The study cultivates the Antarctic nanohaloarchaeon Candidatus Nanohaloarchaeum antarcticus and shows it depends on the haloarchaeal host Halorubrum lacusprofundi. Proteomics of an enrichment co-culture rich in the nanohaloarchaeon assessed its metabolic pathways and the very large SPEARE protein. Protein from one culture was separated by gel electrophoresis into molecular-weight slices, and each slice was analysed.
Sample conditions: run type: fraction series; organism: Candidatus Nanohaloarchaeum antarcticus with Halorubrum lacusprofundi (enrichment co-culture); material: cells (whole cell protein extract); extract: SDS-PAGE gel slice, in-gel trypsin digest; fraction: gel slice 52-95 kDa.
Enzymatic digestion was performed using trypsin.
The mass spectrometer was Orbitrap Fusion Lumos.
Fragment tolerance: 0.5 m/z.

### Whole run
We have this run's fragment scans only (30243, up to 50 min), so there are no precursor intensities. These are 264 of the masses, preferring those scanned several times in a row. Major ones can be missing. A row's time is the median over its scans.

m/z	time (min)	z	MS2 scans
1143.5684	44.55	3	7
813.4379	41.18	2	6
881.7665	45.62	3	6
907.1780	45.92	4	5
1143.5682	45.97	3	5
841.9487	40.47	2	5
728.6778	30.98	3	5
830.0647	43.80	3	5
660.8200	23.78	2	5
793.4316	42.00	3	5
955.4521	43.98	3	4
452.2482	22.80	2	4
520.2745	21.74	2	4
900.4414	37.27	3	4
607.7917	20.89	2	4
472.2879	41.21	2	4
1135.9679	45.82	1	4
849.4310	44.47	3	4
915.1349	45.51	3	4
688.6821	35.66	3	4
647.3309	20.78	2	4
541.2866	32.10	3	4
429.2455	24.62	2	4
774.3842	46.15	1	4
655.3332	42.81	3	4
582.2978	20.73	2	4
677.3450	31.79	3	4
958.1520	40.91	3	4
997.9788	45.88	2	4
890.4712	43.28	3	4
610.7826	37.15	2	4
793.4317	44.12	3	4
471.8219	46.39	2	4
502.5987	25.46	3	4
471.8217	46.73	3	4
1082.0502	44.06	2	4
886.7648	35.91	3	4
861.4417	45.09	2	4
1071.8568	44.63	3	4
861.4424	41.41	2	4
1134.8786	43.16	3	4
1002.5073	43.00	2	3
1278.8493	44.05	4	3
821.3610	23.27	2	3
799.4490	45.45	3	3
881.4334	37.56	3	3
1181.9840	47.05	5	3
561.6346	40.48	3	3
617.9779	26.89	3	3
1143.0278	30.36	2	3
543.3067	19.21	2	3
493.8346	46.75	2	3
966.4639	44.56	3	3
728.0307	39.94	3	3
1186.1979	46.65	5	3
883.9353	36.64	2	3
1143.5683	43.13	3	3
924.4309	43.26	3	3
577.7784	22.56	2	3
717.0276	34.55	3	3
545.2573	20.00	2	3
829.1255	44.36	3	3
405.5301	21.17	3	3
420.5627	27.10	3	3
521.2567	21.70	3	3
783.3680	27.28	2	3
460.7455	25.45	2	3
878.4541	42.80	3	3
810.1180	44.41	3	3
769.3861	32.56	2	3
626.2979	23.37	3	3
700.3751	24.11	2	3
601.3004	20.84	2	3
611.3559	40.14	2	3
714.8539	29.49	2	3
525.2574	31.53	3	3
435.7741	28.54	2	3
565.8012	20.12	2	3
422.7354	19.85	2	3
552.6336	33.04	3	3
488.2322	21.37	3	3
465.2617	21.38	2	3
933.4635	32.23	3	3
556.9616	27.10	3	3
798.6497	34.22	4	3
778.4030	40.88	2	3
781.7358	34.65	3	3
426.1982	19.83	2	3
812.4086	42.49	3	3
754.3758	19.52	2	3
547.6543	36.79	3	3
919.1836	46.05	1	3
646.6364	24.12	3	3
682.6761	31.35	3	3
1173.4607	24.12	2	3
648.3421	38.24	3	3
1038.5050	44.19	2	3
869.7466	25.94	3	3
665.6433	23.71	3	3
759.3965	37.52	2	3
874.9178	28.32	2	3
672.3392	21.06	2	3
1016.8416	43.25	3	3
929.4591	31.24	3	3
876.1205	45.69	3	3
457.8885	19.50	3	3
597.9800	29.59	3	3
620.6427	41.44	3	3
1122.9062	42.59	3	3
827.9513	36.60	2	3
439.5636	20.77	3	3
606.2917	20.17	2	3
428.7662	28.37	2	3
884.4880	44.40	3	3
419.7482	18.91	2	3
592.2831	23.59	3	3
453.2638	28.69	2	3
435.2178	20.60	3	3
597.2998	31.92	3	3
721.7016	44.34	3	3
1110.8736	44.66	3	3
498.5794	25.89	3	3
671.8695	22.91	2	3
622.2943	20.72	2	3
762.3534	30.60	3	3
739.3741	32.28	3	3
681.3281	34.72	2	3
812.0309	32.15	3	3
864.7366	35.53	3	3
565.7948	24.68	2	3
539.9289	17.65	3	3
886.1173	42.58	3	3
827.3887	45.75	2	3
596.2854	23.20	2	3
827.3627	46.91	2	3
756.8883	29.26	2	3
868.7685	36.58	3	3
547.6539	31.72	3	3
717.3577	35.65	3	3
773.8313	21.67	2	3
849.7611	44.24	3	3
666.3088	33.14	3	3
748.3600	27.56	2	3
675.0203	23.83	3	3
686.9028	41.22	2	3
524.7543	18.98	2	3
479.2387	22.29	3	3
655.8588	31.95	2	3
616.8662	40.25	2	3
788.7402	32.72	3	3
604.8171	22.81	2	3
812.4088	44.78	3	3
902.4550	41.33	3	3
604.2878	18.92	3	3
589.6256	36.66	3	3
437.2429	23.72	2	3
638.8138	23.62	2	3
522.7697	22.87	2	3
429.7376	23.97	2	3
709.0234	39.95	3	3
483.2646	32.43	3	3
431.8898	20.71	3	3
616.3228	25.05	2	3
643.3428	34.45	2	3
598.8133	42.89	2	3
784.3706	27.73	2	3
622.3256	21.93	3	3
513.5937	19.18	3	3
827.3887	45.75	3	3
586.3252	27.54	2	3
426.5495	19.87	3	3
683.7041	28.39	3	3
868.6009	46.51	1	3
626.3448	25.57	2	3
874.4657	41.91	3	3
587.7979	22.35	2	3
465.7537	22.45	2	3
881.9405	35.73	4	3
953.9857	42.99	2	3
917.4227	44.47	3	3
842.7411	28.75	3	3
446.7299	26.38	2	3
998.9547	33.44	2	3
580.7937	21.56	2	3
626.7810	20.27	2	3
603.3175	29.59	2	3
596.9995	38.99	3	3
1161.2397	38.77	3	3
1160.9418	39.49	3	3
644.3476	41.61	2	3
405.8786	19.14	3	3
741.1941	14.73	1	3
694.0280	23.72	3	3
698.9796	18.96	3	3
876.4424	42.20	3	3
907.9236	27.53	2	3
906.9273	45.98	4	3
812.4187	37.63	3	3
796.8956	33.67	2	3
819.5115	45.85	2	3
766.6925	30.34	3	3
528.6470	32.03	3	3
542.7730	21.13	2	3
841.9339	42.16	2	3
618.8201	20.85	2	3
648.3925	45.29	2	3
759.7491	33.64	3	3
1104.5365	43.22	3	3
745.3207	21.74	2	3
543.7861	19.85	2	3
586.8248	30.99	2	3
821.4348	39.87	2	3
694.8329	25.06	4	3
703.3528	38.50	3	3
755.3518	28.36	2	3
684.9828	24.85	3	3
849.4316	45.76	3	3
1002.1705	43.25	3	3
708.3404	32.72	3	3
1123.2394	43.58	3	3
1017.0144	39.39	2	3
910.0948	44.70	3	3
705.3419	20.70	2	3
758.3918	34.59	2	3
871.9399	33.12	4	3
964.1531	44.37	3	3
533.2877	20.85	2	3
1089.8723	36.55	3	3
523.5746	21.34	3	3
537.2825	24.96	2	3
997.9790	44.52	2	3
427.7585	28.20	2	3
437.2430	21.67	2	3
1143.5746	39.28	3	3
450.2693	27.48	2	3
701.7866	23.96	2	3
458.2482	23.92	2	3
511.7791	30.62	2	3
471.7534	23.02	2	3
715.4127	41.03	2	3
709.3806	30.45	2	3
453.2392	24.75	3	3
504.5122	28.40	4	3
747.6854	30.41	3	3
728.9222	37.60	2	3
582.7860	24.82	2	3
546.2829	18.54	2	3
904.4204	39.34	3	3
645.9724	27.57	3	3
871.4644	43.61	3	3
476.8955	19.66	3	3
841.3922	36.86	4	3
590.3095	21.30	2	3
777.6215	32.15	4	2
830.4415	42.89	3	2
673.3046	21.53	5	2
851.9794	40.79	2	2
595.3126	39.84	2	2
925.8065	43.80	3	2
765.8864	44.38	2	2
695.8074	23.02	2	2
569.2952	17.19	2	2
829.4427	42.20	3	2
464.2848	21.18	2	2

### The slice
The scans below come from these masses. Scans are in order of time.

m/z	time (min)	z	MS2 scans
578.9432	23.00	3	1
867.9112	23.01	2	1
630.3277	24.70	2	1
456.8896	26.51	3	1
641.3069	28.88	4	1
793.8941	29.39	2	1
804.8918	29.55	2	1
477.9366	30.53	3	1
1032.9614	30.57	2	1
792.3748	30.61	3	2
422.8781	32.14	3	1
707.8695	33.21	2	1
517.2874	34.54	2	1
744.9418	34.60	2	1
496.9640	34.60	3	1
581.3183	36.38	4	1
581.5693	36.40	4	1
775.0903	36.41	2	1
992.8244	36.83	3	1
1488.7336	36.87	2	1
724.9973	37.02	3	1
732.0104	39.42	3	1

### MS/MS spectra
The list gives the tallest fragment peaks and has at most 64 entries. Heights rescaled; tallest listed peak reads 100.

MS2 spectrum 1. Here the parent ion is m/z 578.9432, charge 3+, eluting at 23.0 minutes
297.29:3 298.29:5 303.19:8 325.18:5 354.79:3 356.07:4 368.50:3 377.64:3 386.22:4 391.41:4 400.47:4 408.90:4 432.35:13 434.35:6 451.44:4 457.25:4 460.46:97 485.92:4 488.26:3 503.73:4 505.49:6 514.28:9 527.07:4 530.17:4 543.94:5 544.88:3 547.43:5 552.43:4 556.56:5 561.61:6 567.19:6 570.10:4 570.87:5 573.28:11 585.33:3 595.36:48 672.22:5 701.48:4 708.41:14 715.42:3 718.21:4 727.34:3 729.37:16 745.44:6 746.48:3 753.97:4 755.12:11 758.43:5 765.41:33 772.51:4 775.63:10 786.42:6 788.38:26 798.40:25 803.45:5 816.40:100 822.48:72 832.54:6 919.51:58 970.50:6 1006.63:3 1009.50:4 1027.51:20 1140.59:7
What each peak is:
303.19  y2
408.90  b8++
432.35  y3
460.46  y8++
485.92  b10++
514.28  b11++
570.87  b12++
573.28  prec-H2O+++
585.33  b5
595.36  y4
708.41  y5
729.37  b7
765.41  y6
775.63  y14++
788.38  a8
798.40  b8-H2O
816.40  b8
822.48  y7
832.54  y15++
919.51  y8
970.50  b10
1006.63  y9
1009.50  b11-H2O
1027.51  b11
1140.59  b12
Top hit: ANDRQSGSPGGLYEQR 0.99

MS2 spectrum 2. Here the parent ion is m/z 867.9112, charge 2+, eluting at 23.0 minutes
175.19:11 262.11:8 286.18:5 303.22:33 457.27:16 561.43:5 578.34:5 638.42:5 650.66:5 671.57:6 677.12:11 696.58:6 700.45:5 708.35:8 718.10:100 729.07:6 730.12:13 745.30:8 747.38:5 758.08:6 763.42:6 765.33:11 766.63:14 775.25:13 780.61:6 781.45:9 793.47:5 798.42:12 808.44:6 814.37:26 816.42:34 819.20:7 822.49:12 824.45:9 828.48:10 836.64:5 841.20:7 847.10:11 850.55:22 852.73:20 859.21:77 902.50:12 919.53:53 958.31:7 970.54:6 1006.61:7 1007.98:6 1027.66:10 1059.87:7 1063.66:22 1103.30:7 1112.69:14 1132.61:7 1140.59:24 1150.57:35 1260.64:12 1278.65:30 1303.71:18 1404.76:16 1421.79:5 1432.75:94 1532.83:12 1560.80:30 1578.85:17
The same neutral mass as scan 1, in a different charge state and at about the same time. The peaks in common include that scan's b11, b12, y2, y5, y6, y7, y8 and y9.
What each peak is:
175.19  y1
286.18  y2-NH3
303.22  y2
457.27  b4
578.34  y4-NH3
708.35  y5
718.10  y13++
747.38  y6-H2O
765.33  y6
766.63  y14-H2O++
798.42  b8-H2O
816.42  b8
822.49  y7
859.21  prec-H2O++
902.50  y8-NH3
919.53  y8
970.54  b10
1006.61  y9
1027.66  b11
1063.66  y10
1132.61  y11-H2O
1140.59  b12
1150.57  y11
1260.64  y12-H2O
1278.65  y12
1303.71  b13
1404.76  a14
1432.75  b14
1532.83  y14-NH3 or a15
1560.80  b15
Top hit: ANDRQSGSPGGLYEQR 0.99

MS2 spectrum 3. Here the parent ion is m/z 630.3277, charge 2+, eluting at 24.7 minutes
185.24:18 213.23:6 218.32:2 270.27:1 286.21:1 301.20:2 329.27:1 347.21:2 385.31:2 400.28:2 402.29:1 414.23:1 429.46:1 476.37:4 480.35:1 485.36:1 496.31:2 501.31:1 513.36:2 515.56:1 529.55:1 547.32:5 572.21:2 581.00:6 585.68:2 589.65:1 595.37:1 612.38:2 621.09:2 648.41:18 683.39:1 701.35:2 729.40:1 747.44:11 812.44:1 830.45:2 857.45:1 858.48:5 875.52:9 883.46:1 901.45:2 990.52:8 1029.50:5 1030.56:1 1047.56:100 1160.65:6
What each peak is:
185.24  a2
213.23  b2
476.37  y4
547.32  y5
581.00  y11++
648.41  y6
747.44  y7
858.48  y8-NH3
875.52  y8
990.52  y9
1029.50  y10-H2O
1047.56  y10
1160.65  y11
Top hit: VIGDQVTAEEAK 0.99

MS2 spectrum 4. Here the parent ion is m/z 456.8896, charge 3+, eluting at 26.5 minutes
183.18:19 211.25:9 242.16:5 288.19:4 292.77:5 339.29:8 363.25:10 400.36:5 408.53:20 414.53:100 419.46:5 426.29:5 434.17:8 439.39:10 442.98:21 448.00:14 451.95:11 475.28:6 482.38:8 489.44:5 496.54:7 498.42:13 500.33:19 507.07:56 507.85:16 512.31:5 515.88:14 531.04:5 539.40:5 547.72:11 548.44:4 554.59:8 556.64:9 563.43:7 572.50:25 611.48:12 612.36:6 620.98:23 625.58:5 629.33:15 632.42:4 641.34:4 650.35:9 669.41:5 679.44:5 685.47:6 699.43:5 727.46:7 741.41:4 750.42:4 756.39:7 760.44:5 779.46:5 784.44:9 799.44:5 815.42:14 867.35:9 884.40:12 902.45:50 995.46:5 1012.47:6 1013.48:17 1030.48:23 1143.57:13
What each peak is:
339.29  b4
363.25  y3
414.53  y10+++
426.29  b8-H2O++
442.98  y7-H2O++
451.95  y7++
482.38  y4-H2O
500.33  y4
507.07  y8-H2O++
515.88  y8++
572.50  y9++
620.98  y10++
629.33  y5
815.42  y6
884.40  y7-H2O
902.45  y7
1012.47  y8-H2O
1013.48  y8-NH3
1030.48  y8
1143.57  y9
Top hit: GAPLQSWEHTDK 0.99

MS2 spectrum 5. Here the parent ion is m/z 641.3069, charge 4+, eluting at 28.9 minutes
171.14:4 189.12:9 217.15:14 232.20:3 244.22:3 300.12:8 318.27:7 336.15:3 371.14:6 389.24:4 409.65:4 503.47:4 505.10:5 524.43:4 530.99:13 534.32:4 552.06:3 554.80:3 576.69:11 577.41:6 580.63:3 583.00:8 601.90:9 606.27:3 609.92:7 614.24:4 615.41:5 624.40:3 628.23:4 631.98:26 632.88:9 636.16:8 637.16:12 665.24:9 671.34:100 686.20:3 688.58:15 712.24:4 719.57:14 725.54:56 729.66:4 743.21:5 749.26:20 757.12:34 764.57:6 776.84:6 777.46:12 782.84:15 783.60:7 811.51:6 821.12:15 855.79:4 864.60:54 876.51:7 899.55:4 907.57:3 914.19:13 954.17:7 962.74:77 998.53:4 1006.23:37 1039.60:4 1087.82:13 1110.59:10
What each peak is:
189.12  a2
217.15  b2
232.20  y2
300.12  b3-H2O
318.27  b3
371.14  b4-H2O
389.24  b4
530.99  y9++
534.32  b5-H2O
576.69  y15+++
628.23  y5-H2O
631.98  y11++
637.16  prec-H2O++++
671.34  y18+++
688.58  y12++
725.54  y19+++
749.26  y20+++
757.12  y13++
782.84  y21+++
821.12  y14++
864.60  y15++
914.19  y16++
962.74  y17++
1006.23  y18++
1087.82  y19++
Top hit: SETAYSPVSQHLSDIETAREEGR 0.99

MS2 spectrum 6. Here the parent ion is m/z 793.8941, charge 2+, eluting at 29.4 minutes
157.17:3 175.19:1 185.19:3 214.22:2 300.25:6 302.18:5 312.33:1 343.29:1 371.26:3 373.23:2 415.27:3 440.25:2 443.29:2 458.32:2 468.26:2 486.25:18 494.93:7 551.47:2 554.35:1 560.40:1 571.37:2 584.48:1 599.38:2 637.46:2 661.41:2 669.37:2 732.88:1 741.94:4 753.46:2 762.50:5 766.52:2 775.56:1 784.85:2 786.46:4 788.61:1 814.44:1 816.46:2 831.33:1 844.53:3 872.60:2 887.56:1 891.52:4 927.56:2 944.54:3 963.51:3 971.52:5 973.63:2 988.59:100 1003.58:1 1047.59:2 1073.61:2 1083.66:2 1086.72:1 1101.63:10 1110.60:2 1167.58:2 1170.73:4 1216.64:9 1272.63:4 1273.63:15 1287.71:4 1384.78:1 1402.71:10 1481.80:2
What each peak is:
175.19  y1
185.19  b2
300.25  b3
371.26  b4
486.25  b5
494.93  y8++
560.40  y4
599.38  b6
661.41  y5
762.50  y6
891.52  y7
971.52  y8-NH3
988.59  y8
1101.63  y9
1110.60  b11-H2O
1216.64  y10
1287.71  y11
1402.71  y12
Top hit: AIDADIPETTTFHR 0.99

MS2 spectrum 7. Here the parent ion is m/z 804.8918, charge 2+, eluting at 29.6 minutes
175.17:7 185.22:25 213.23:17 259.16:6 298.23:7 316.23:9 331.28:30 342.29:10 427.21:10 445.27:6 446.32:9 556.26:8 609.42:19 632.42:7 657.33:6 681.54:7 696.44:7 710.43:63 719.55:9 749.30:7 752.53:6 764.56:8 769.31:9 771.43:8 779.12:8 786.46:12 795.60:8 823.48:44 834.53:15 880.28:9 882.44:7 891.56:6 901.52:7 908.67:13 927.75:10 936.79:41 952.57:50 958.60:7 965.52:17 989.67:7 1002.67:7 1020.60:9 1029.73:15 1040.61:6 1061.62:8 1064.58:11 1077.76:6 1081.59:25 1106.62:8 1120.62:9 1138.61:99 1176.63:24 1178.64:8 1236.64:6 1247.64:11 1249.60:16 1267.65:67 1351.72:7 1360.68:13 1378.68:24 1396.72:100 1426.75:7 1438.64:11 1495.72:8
What each peak is:
175.17  y1
185.22  a2
213.23  b2
331.28  y3
342.29  b3
446.32  y4
609.42  y5
657.33  b6
710.43  y6
786.46  b7
823.48  y7
882.44  b8-NH3
952.57  y8
1064.58  y9-NH3
1081.59  y9
1120.62  y10-H2O
1138.61  y10
1249.60  y11-H2O
1267.65  y11
1378.68  y12-H2O
1396.72  y12
1495.72  y13
Top hit: LVEEGEEITYDGVR 0.99

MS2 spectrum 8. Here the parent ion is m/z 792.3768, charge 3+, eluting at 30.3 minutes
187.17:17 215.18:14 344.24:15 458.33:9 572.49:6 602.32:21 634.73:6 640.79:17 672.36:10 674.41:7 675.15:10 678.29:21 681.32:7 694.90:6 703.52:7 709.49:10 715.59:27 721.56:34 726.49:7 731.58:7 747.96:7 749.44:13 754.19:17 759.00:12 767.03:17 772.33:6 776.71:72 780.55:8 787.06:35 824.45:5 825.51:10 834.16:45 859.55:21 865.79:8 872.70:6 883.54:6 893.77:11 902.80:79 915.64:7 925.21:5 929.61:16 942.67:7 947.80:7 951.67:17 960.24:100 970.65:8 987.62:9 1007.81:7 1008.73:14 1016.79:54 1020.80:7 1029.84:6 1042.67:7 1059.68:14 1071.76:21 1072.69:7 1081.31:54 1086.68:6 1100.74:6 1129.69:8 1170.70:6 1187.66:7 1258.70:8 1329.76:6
What each peak is:
187.17  a2
215.18  b2
344.24  b3
458.33  y3-NH3
602.32  y15+++
640.79  y16+++
674.41  y11++
678.29  y17+++
694.90  b12++
709.49  b6
747.96  y12++
754.19  y19+++
759.00  b13++
776.71  y13++
824.45  b7
834.16  y14++
859.55  y7
902.80  y15++
960.24  y16++
970.65  y8-NH3
987.62  y8
1016.79  y17++
1081.31  y18++
1329.76  y11-H2O
Top hit: DVEIDHDGFGFRQPSSIYHR 0.99

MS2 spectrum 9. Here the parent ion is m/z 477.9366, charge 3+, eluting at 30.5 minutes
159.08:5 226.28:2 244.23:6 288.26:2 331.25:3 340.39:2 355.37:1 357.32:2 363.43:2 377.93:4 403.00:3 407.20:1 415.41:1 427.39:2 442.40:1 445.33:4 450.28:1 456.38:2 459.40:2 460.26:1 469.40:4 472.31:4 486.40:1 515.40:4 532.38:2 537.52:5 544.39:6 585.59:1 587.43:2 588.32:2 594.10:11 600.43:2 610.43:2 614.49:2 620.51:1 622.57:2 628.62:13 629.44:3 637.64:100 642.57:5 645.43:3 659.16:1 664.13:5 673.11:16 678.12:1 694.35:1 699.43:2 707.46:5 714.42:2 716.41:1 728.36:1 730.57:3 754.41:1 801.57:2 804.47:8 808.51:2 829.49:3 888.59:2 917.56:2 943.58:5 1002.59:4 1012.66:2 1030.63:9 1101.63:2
What each peak is:
159.08  b2
244.23  y2
331.25  y3
403.00  y7++
445.33  y4
459.40  y8++
515.40  b5
537.52  y9++
544.39  y5
594.10  y10++
628.62  y11-H2O++ or b6
637.64  y11++
664.13  y12-H2O++
673.11  y12++
707.46  y6
804.47  y7
888.59  b8
917.56  y8
1101.63  b10
Top hit: SASIRIPYVNSPK 0.99

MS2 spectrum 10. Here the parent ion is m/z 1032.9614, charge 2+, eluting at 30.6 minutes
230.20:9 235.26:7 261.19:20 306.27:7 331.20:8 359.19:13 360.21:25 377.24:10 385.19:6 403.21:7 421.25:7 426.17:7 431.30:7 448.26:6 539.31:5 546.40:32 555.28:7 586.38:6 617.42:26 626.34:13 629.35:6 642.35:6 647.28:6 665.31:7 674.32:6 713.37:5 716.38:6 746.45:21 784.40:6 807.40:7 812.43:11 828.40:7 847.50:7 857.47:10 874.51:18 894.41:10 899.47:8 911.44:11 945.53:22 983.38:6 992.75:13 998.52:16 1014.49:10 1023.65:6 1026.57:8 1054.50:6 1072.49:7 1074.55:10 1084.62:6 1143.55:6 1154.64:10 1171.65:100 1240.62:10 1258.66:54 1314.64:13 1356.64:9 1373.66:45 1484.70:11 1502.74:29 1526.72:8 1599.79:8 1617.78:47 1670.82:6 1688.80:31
What each peak is:
230.20  b3
261.19  y2
359.19  b4-H2O
360.21  y3
377.24  b4
431.30  b5-NH3
448.26  b5
546.40  y4
586.38  y10++
617.42  y5
674.32  b7-H2O
746.45  y6
807.40  b8
857.47  y7-NH3
874.51  y7
894.41  b9
945.53  y8
1074.55  y9
1154.64  y10-NH3
1171.65  y10
1240.62  y11-H2O
1258.66  y11
1356.64  y12-NH3
1373.66  y12
1484.70  y13-H2O
1502.74  y13
1599.79  y14-H2O
1617.78  y14
1670.82  y15-H2O
1688.80  y15
Top hit: AASFADEDSPEAQEAWVNK 0.99

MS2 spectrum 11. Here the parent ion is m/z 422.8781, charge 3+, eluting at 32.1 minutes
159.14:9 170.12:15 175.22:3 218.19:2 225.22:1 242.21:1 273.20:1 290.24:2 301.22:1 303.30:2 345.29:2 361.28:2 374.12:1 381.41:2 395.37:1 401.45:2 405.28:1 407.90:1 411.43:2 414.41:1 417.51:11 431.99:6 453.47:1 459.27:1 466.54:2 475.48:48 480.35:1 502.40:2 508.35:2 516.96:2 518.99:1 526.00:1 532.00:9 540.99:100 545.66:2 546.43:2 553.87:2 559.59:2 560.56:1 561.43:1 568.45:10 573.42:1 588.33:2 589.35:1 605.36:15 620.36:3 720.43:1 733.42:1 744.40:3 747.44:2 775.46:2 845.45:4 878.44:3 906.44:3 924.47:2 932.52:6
What each peak is:
159.14  imm. W
175.22  y1
431.99  y6++
466.54  y7-H2O++
475.48  y7++
532.00  y8-H2O++
540.99  y8++
588.33  y4-NH3
589.35  y4-NH3 isotope
605.36  y4
744.40  y5-NH3
845.45  y6-NH3
906.44  b7
932.52  y7-NH3
Top hit: WMSTRPFWR 0.99

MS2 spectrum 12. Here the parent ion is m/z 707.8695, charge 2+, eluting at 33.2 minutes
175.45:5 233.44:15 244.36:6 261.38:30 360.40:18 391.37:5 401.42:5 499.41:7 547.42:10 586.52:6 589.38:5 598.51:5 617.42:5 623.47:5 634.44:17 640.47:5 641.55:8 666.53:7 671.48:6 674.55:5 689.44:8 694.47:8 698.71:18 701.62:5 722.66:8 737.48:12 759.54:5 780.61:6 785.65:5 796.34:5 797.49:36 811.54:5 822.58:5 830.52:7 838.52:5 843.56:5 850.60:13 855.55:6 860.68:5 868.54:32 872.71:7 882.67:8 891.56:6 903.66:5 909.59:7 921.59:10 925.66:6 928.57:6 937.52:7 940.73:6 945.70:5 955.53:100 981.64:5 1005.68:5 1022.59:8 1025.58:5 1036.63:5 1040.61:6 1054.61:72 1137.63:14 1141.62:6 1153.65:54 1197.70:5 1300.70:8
What each peak is:
233.44  a2
261.38  b2
360.40  b3
391.37  y3
547.42  y5
634.44  y6
698.71  prec-H2O++
780.61  b7
797.49  y7
868.54  y8
937.52  y9-H2O
955.53  y9
1005.68  b10-H2O
1036.63  y10-H2O
1054.61  y10
1153.65  y11
1300.70  y12
Top hit: IFVVSAYSGVTDR via the M+1 peak 0.90

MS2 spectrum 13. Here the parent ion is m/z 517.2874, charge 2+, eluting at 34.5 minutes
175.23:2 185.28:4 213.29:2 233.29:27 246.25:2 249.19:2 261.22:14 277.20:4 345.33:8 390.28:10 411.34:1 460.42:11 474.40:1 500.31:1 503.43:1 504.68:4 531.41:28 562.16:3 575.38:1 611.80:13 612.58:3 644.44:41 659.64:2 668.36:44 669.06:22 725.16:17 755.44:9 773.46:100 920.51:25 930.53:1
What each peak is:
175.23  y1
233.29  a2
246.25  y2
261.22  b2
345.33  y3
390.28  b3
460.42  y4
503.43  b4
531.41  y5
644.44  y6
755.44  y7-H2O
773.46  y7
920.51  y8
Top hit: LFELADVAR 0.99

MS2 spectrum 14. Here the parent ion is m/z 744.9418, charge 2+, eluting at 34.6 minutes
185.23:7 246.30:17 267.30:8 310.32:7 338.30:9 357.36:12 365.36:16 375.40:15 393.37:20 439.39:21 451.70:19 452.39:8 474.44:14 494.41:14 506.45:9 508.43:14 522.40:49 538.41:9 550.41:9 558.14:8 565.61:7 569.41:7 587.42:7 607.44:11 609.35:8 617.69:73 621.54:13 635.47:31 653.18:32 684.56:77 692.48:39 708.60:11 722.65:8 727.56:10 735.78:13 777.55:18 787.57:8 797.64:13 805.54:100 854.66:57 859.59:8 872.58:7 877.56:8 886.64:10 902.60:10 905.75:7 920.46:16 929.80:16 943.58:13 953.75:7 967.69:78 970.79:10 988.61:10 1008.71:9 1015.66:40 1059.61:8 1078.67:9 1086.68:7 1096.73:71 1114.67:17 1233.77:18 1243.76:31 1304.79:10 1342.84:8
What each peak is:
185.23  b2
246.30  y2
357.36  y3-H2O
365.36  a4
375.40  y3 or b4-H2O
393.37  b4
474.44  y4
494.41  a5
508.43  b10++
522.40  b5
558.14  b11++
569.41  y5-H2O
587.42  y5
607.44  a6
617.69  y11++
635.47  b6
653.18  y12++
684.56  y6
692.48  b7
777.55  a8
787.57  b8-H2O
797.64  y7
805.54  b8
854.66  y8
902.60  b9
967.69  y9
1015.66  b10
1086.68  a11
1096.73  y10
1114.67  b11
1233.77  y11
1243.76  b12
1304.79  y12
1342.84  b13
Top hit: ALAHELGIPLVEVK 0.99

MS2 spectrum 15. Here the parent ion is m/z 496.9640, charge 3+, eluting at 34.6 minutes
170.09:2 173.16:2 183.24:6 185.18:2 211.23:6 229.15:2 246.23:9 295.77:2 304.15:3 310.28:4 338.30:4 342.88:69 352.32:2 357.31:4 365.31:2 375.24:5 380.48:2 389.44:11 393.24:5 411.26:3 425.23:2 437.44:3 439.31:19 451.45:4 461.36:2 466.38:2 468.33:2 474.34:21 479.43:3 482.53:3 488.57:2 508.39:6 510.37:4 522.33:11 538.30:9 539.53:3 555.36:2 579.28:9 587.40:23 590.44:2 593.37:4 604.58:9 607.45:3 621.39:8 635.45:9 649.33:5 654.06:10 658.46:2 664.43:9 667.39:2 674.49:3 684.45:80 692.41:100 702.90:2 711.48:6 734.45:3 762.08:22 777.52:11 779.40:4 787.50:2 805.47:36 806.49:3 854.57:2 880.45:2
Same neutral mass as scan 14, at another charge and at about the same time. Shared peaks include scan 14's b7, b8, b10++, y2, y4, y5, y6 and y8.
What each peak is:
185.18  b2
229.15  y2-NH3
246.23  y2
342.88  y6++
357.31  y3-H2O
365.31  a4
393.24  b4
474.34  y4
508.39  b10++
522.33  b5
587.40  y5
635.45  b6
664.43  a7
684.45  y6
692.41  b7
777.52  a8
805.47  b8
806.49  b8 isotope
854.57  y8
Top hit: ALAHELGIPLVEVK 0.99

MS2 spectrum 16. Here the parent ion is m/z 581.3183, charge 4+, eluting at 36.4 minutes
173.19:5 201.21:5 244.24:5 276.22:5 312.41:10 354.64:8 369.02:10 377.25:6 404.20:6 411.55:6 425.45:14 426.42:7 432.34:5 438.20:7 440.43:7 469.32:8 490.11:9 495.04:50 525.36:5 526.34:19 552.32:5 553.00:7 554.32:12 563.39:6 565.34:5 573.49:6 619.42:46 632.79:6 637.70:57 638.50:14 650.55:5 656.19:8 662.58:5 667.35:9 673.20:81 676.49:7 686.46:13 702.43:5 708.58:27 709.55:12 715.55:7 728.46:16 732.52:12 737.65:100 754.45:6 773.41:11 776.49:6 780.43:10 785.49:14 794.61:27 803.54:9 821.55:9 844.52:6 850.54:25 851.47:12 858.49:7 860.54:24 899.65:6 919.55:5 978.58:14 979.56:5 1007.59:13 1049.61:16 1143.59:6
What each peak is:
244.24  b2
276.22  y2
312.41  b6++
369.02  b7++
425.45  b8++ or y12+++
469.32  b4
490.11  b9++
495.04  y9++
525.36  b10++
526.34  b5
552.32  y10++
563.39  y5
637.70  y12++
673.20  y13++
702.43  y6-NH3
715.55  b14-H2O++
728.46  y14-H2O++
737.65  y14++
821.55  a8
850.54  y16++
858.49  y8-NH3
978.58  b9
979.56  b9 isotope
1049.61  b10
1143.59  y11-NH3
Top hit: SRPQGPLLEALGDLGVRAESTR 0.99

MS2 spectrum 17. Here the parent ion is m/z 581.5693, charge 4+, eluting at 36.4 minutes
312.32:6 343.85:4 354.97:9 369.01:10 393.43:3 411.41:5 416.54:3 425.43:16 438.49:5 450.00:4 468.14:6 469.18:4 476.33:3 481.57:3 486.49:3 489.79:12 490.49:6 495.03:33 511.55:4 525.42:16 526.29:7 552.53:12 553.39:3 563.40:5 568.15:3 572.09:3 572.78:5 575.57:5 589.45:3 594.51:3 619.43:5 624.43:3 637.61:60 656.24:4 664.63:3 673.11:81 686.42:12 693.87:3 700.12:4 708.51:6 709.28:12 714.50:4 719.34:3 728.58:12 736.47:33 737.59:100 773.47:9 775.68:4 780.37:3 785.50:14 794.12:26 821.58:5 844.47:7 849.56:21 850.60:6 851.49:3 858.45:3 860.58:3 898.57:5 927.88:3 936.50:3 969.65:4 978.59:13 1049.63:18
What each peak is:
369.01  b7++
425.43  b8++ or y12+++
489.79  b9++
495.03  y9++
525.42  b10++
552.53  y10++
563.40  y5
637.61  y12++
673.11  y13++
728.58  y14-H2O++
736.47  b7
737.59  y14++
794.12  y15++
849.56  b8
858.45  y8-NH3
978.59  b9
1049.63  b10
Top hit: SRPQGPLLEALGDLGVRAESTR via the M+1 peak 0.99

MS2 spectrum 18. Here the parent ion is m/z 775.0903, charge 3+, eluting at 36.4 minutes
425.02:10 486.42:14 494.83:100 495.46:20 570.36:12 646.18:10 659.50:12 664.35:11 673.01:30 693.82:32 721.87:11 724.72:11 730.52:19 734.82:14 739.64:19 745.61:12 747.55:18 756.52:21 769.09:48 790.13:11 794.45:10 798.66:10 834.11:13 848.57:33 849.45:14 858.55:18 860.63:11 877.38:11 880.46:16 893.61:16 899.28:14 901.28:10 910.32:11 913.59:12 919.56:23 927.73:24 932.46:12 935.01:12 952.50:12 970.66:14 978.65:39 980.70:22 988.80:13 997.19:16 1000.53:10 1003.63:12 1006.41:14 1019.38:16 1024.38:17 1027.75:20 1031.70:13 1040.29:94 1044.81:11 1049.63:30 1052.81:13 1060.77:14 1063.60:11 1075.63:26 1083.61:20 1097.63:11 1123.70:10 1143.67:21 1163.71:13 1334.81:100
What each peak is:
494.83  y9++
673.01  y13++
693.82  y20+++
724.72  b14++
769.09  prec-H2O+++
858.55  y8-NH3
880.46  b17++
899.28  y17++
927.73  y18++
970.66  y9-H2O
978.65  b9
980.70  b19++
988.80  y9
1024.38  b20++
1040.29  y20++
1049.63  b10
1334.81  b13
Top hit: SRPQGPLLEALGDLGVRAESTR via the M+1 peak 0.99

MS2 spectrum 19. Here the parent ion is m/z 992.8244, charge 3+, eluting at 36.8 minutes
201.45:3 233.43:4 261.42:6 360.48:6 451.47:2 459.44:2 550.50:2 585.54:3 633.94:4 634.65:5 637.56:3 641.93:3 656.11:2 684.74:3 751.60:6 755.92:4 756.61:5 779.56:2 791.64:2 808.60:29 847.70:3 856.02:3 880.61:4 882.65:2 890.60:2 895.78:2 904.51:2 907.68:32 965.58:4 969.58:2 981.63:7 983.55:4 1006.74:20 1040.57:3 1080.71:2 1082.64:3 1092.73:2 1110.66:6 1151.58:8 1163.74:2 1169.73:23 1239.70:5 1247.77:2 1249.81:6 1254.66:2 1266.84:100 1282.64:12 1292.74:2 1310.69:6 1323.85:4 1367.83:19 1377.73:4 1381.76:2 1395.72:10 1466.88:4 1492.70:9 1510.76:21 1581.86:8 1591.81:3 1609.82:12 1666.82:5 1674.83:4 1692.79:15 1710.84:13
What each peak is:
451.47  y3
550.50  y4
633.94  y11++
637.56  y5
641.93  b12++
751.60  y6
755.92  b14++
808.60  y7
856.02  b16++
890.60  y8-NH3
907.68  y8
965.58  b9-H2O
983.55  b9
1006.74  y9
1040.57  b10
1151.58  b11-H2O
1169.73  y10
1249.81  y11-NH3
1266.84  y11
1282.64  b12
1367.83  y12
1377.73  b13-H2O
1395.72  b13
1466.88  y13
1492.70  b14-H2O
1510.76  b14
1581.86  y14
1591.81  b15-H2O
1609.82  b15
1692.79  b16-H2O
1710.84  b16
Top hit: EAAEETTNHGELLDVTPYVVGNSVYLR 0.99

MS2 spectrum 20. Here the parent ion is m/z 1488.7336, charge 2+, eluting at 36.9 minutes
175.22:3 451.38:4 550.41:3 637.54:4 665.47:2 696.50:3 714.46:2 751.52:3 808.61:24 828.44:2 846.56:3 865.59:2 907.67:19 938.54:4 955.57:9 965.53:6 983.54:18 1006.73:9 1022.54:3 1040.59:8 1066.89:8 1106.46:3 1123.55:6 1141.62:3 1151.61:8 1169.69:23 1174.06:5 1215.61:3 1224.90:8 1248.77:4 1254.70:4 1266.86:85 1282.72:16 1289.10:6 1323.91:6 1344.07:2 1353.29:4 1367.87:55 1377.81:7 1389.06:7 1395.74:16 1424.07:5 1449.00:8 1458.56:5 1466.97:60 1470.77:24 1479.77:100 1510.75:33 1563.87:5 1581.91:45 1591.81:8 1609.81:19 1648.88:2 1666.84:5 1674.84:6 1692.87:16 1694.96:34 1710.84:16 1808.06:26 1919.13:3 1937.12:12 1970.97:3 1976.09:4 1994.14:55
Same neutral mass as scan 19, at another charge and at about the same time. Shared peaks include scan 19's y6, y7, y8, y9, y11, y12, y13 and y14.
What each peak is:
175.22  y1
451.38  y3
550.41  y4
637.54  y5
714.46  b7-H2O
751.52  y6
808.61  y7
828.44  b8-H2O
846.56  b8
907.67  y8
955.57  a9
965.53  b9-H2O
983.54  b9
1006.73  y9
1022.54  b10-H2O
1040.59  b10
1141.62  a11
1151.61  b11-H2O
1169.69  b11 or y10
1248.77  y11-H2O
1254.70  a12
1266.86  y11
1282.72  b12
1353.29  y24++
1367.87  y12
1377.81  b13-H2O
1389.06  y25++
1395.74  b13
1449.00  y13-H2O
1466.97  y13
1479.77  prec-H2O++
1510.75  b14
1563.87  y14-H2O
1581.91  y14
1591.81  b15-H2O
1609.81  b15
1692.87  b16-H2O
1694.96  y15
1710.84  b16
1808.06  y16 or b17
1919.13  y17-H2O
1937.12  y17
1970.97  b18
1976.09  y18-H2O
1994.14  y18
Top hit: EAAEETTNHGELLDVTPYVVGNSVYLR 0.99

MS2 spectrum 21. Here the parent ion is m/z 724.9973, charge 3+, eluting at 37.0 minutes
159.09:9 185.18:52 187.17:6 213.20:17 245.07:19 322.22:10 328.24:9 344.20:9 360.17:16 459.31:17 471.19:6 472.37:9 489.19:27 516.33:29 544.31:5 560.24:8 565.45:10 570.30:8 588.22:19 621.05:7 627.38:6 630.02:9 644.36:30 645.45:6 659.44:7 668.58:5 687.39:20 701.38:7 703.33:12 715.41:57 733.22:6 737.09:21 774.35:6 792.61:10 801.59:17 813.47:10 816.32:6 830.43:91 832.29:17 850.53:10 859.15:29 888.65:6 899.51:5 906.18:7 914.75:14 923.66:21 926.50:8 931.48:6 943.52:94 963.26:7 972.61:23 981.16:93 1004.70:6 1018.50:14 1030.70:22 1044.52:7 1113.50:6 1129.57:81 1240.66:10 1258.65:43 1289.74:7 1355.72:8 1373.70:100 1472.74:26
What each peak is:
159.09  imm. W
185.18  a2
213.20  b2
322.22  y2
328.24  b3
459.31  y3
472.37  y8++
516.33  y4
544.31  a5
565.45  y9++
621.05  y10-H2O++
627.38  y5-NH3
630.02  y10++
644.36  y5
645.45  y5 isotope
687.39  y11++ or y17+++
701.38  b6
715.41  y6
737.09  y12++
792.61  y13-H2O++
801.59  y13++
813.47  y7-NH3
830.43  y7
859.15  y14++
923.66  y15++
943.52  y8
981.16  y16++
1030.70  y17++
1044.52  b9
1129.57  y9
1240.66  y10-H2O
1258.65  y10
1373.70  y11
1472.74  y12
Top hit: LVDEDEVDEWLDAQGHFR 0.99

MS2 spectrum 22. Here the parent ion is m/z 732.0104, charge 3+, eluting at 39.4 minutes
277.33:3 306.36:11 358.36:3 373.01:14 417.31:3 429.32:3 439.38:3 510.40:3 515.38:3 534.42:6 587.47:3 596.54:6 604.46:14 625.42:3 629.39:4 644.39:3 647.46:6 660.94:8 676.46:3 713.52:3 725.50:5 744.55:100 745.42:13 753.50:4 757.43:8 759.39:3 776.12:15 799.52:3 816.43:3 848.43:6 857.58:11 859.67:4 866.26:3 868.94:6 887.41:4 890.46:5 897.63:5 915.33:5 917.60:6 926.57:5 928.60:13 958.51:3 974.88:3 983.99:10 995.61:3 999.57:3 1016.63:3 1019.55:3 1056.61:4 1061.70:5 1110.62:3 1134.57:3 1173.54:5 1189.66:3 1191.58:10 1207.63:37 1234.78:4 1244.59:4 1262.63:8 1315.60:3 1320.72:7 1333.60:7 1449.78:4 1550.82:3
What each peak is:
510.40  y4
604.46  y10++
625.42  y5
644.39  b6
660.94  y11++
725.50  y12++
753.50  y6
776.12  y13++
848.43  y7-H2O
868.94  y14++
926.57  y15++
983.99  y16++
995.61  y8
1110.62  y9
1189.66  y10-H2O
1207.63  y10
1320.72  y11
1449.78  y12
1550.82  y13
Top hit: AGVDDWTELPDEIKDTFDK 0.99

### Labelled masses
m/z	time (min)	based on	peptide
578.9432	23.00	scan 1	ANDRQSGSPGGLYEQR
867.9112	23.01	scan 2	ANDRQSGSPGGLYEQR
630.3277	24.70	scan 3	VIGDQVTAEEAK
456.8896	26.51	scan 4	GAPLQSWEHTDK
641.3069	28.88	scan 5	SETAYSPVSQHLSDIETAREEGR
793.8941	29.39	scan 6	AIDADIPETTTFHR
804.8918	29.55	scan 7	LVEEGEEITYDGVR
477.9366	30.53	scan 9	SASIRIPYVNSPK
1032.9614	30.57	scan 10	AASFADEDSPEAQEAWVNK
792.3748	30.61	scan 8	DVEIDHDGFGFRQPSSIYHR
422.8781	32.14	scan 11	WMSTRPFWR
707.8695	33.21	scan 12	IFVVSAYSGVTDR via the M+1 peak
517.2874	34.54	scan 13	LFELADVAR
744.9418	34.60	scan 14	ALAHELGIPLVEVK
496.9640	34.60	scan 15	ALAHELGIPLVEVK
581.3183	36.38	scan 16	SRPQGPLLEALGDLGVRAESTR
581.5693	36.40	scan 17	SRPQGPLLEALGDLGVRAESTR via the M+1 peak
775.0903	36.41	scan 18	SRPQGPLLEALGDLGVRAESTR via the M+1 peak
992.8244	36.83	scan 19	EAAEETTNHGELLDVTPYVVGNSVYLR
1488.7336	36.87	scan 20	EAAEETTNHGELLDVTPYVVGNSVYLR
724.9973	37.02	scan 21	LVDEDEVDEWLDAQGHFR
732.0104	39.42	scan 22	AGVDDWTELPDEIKDTFDK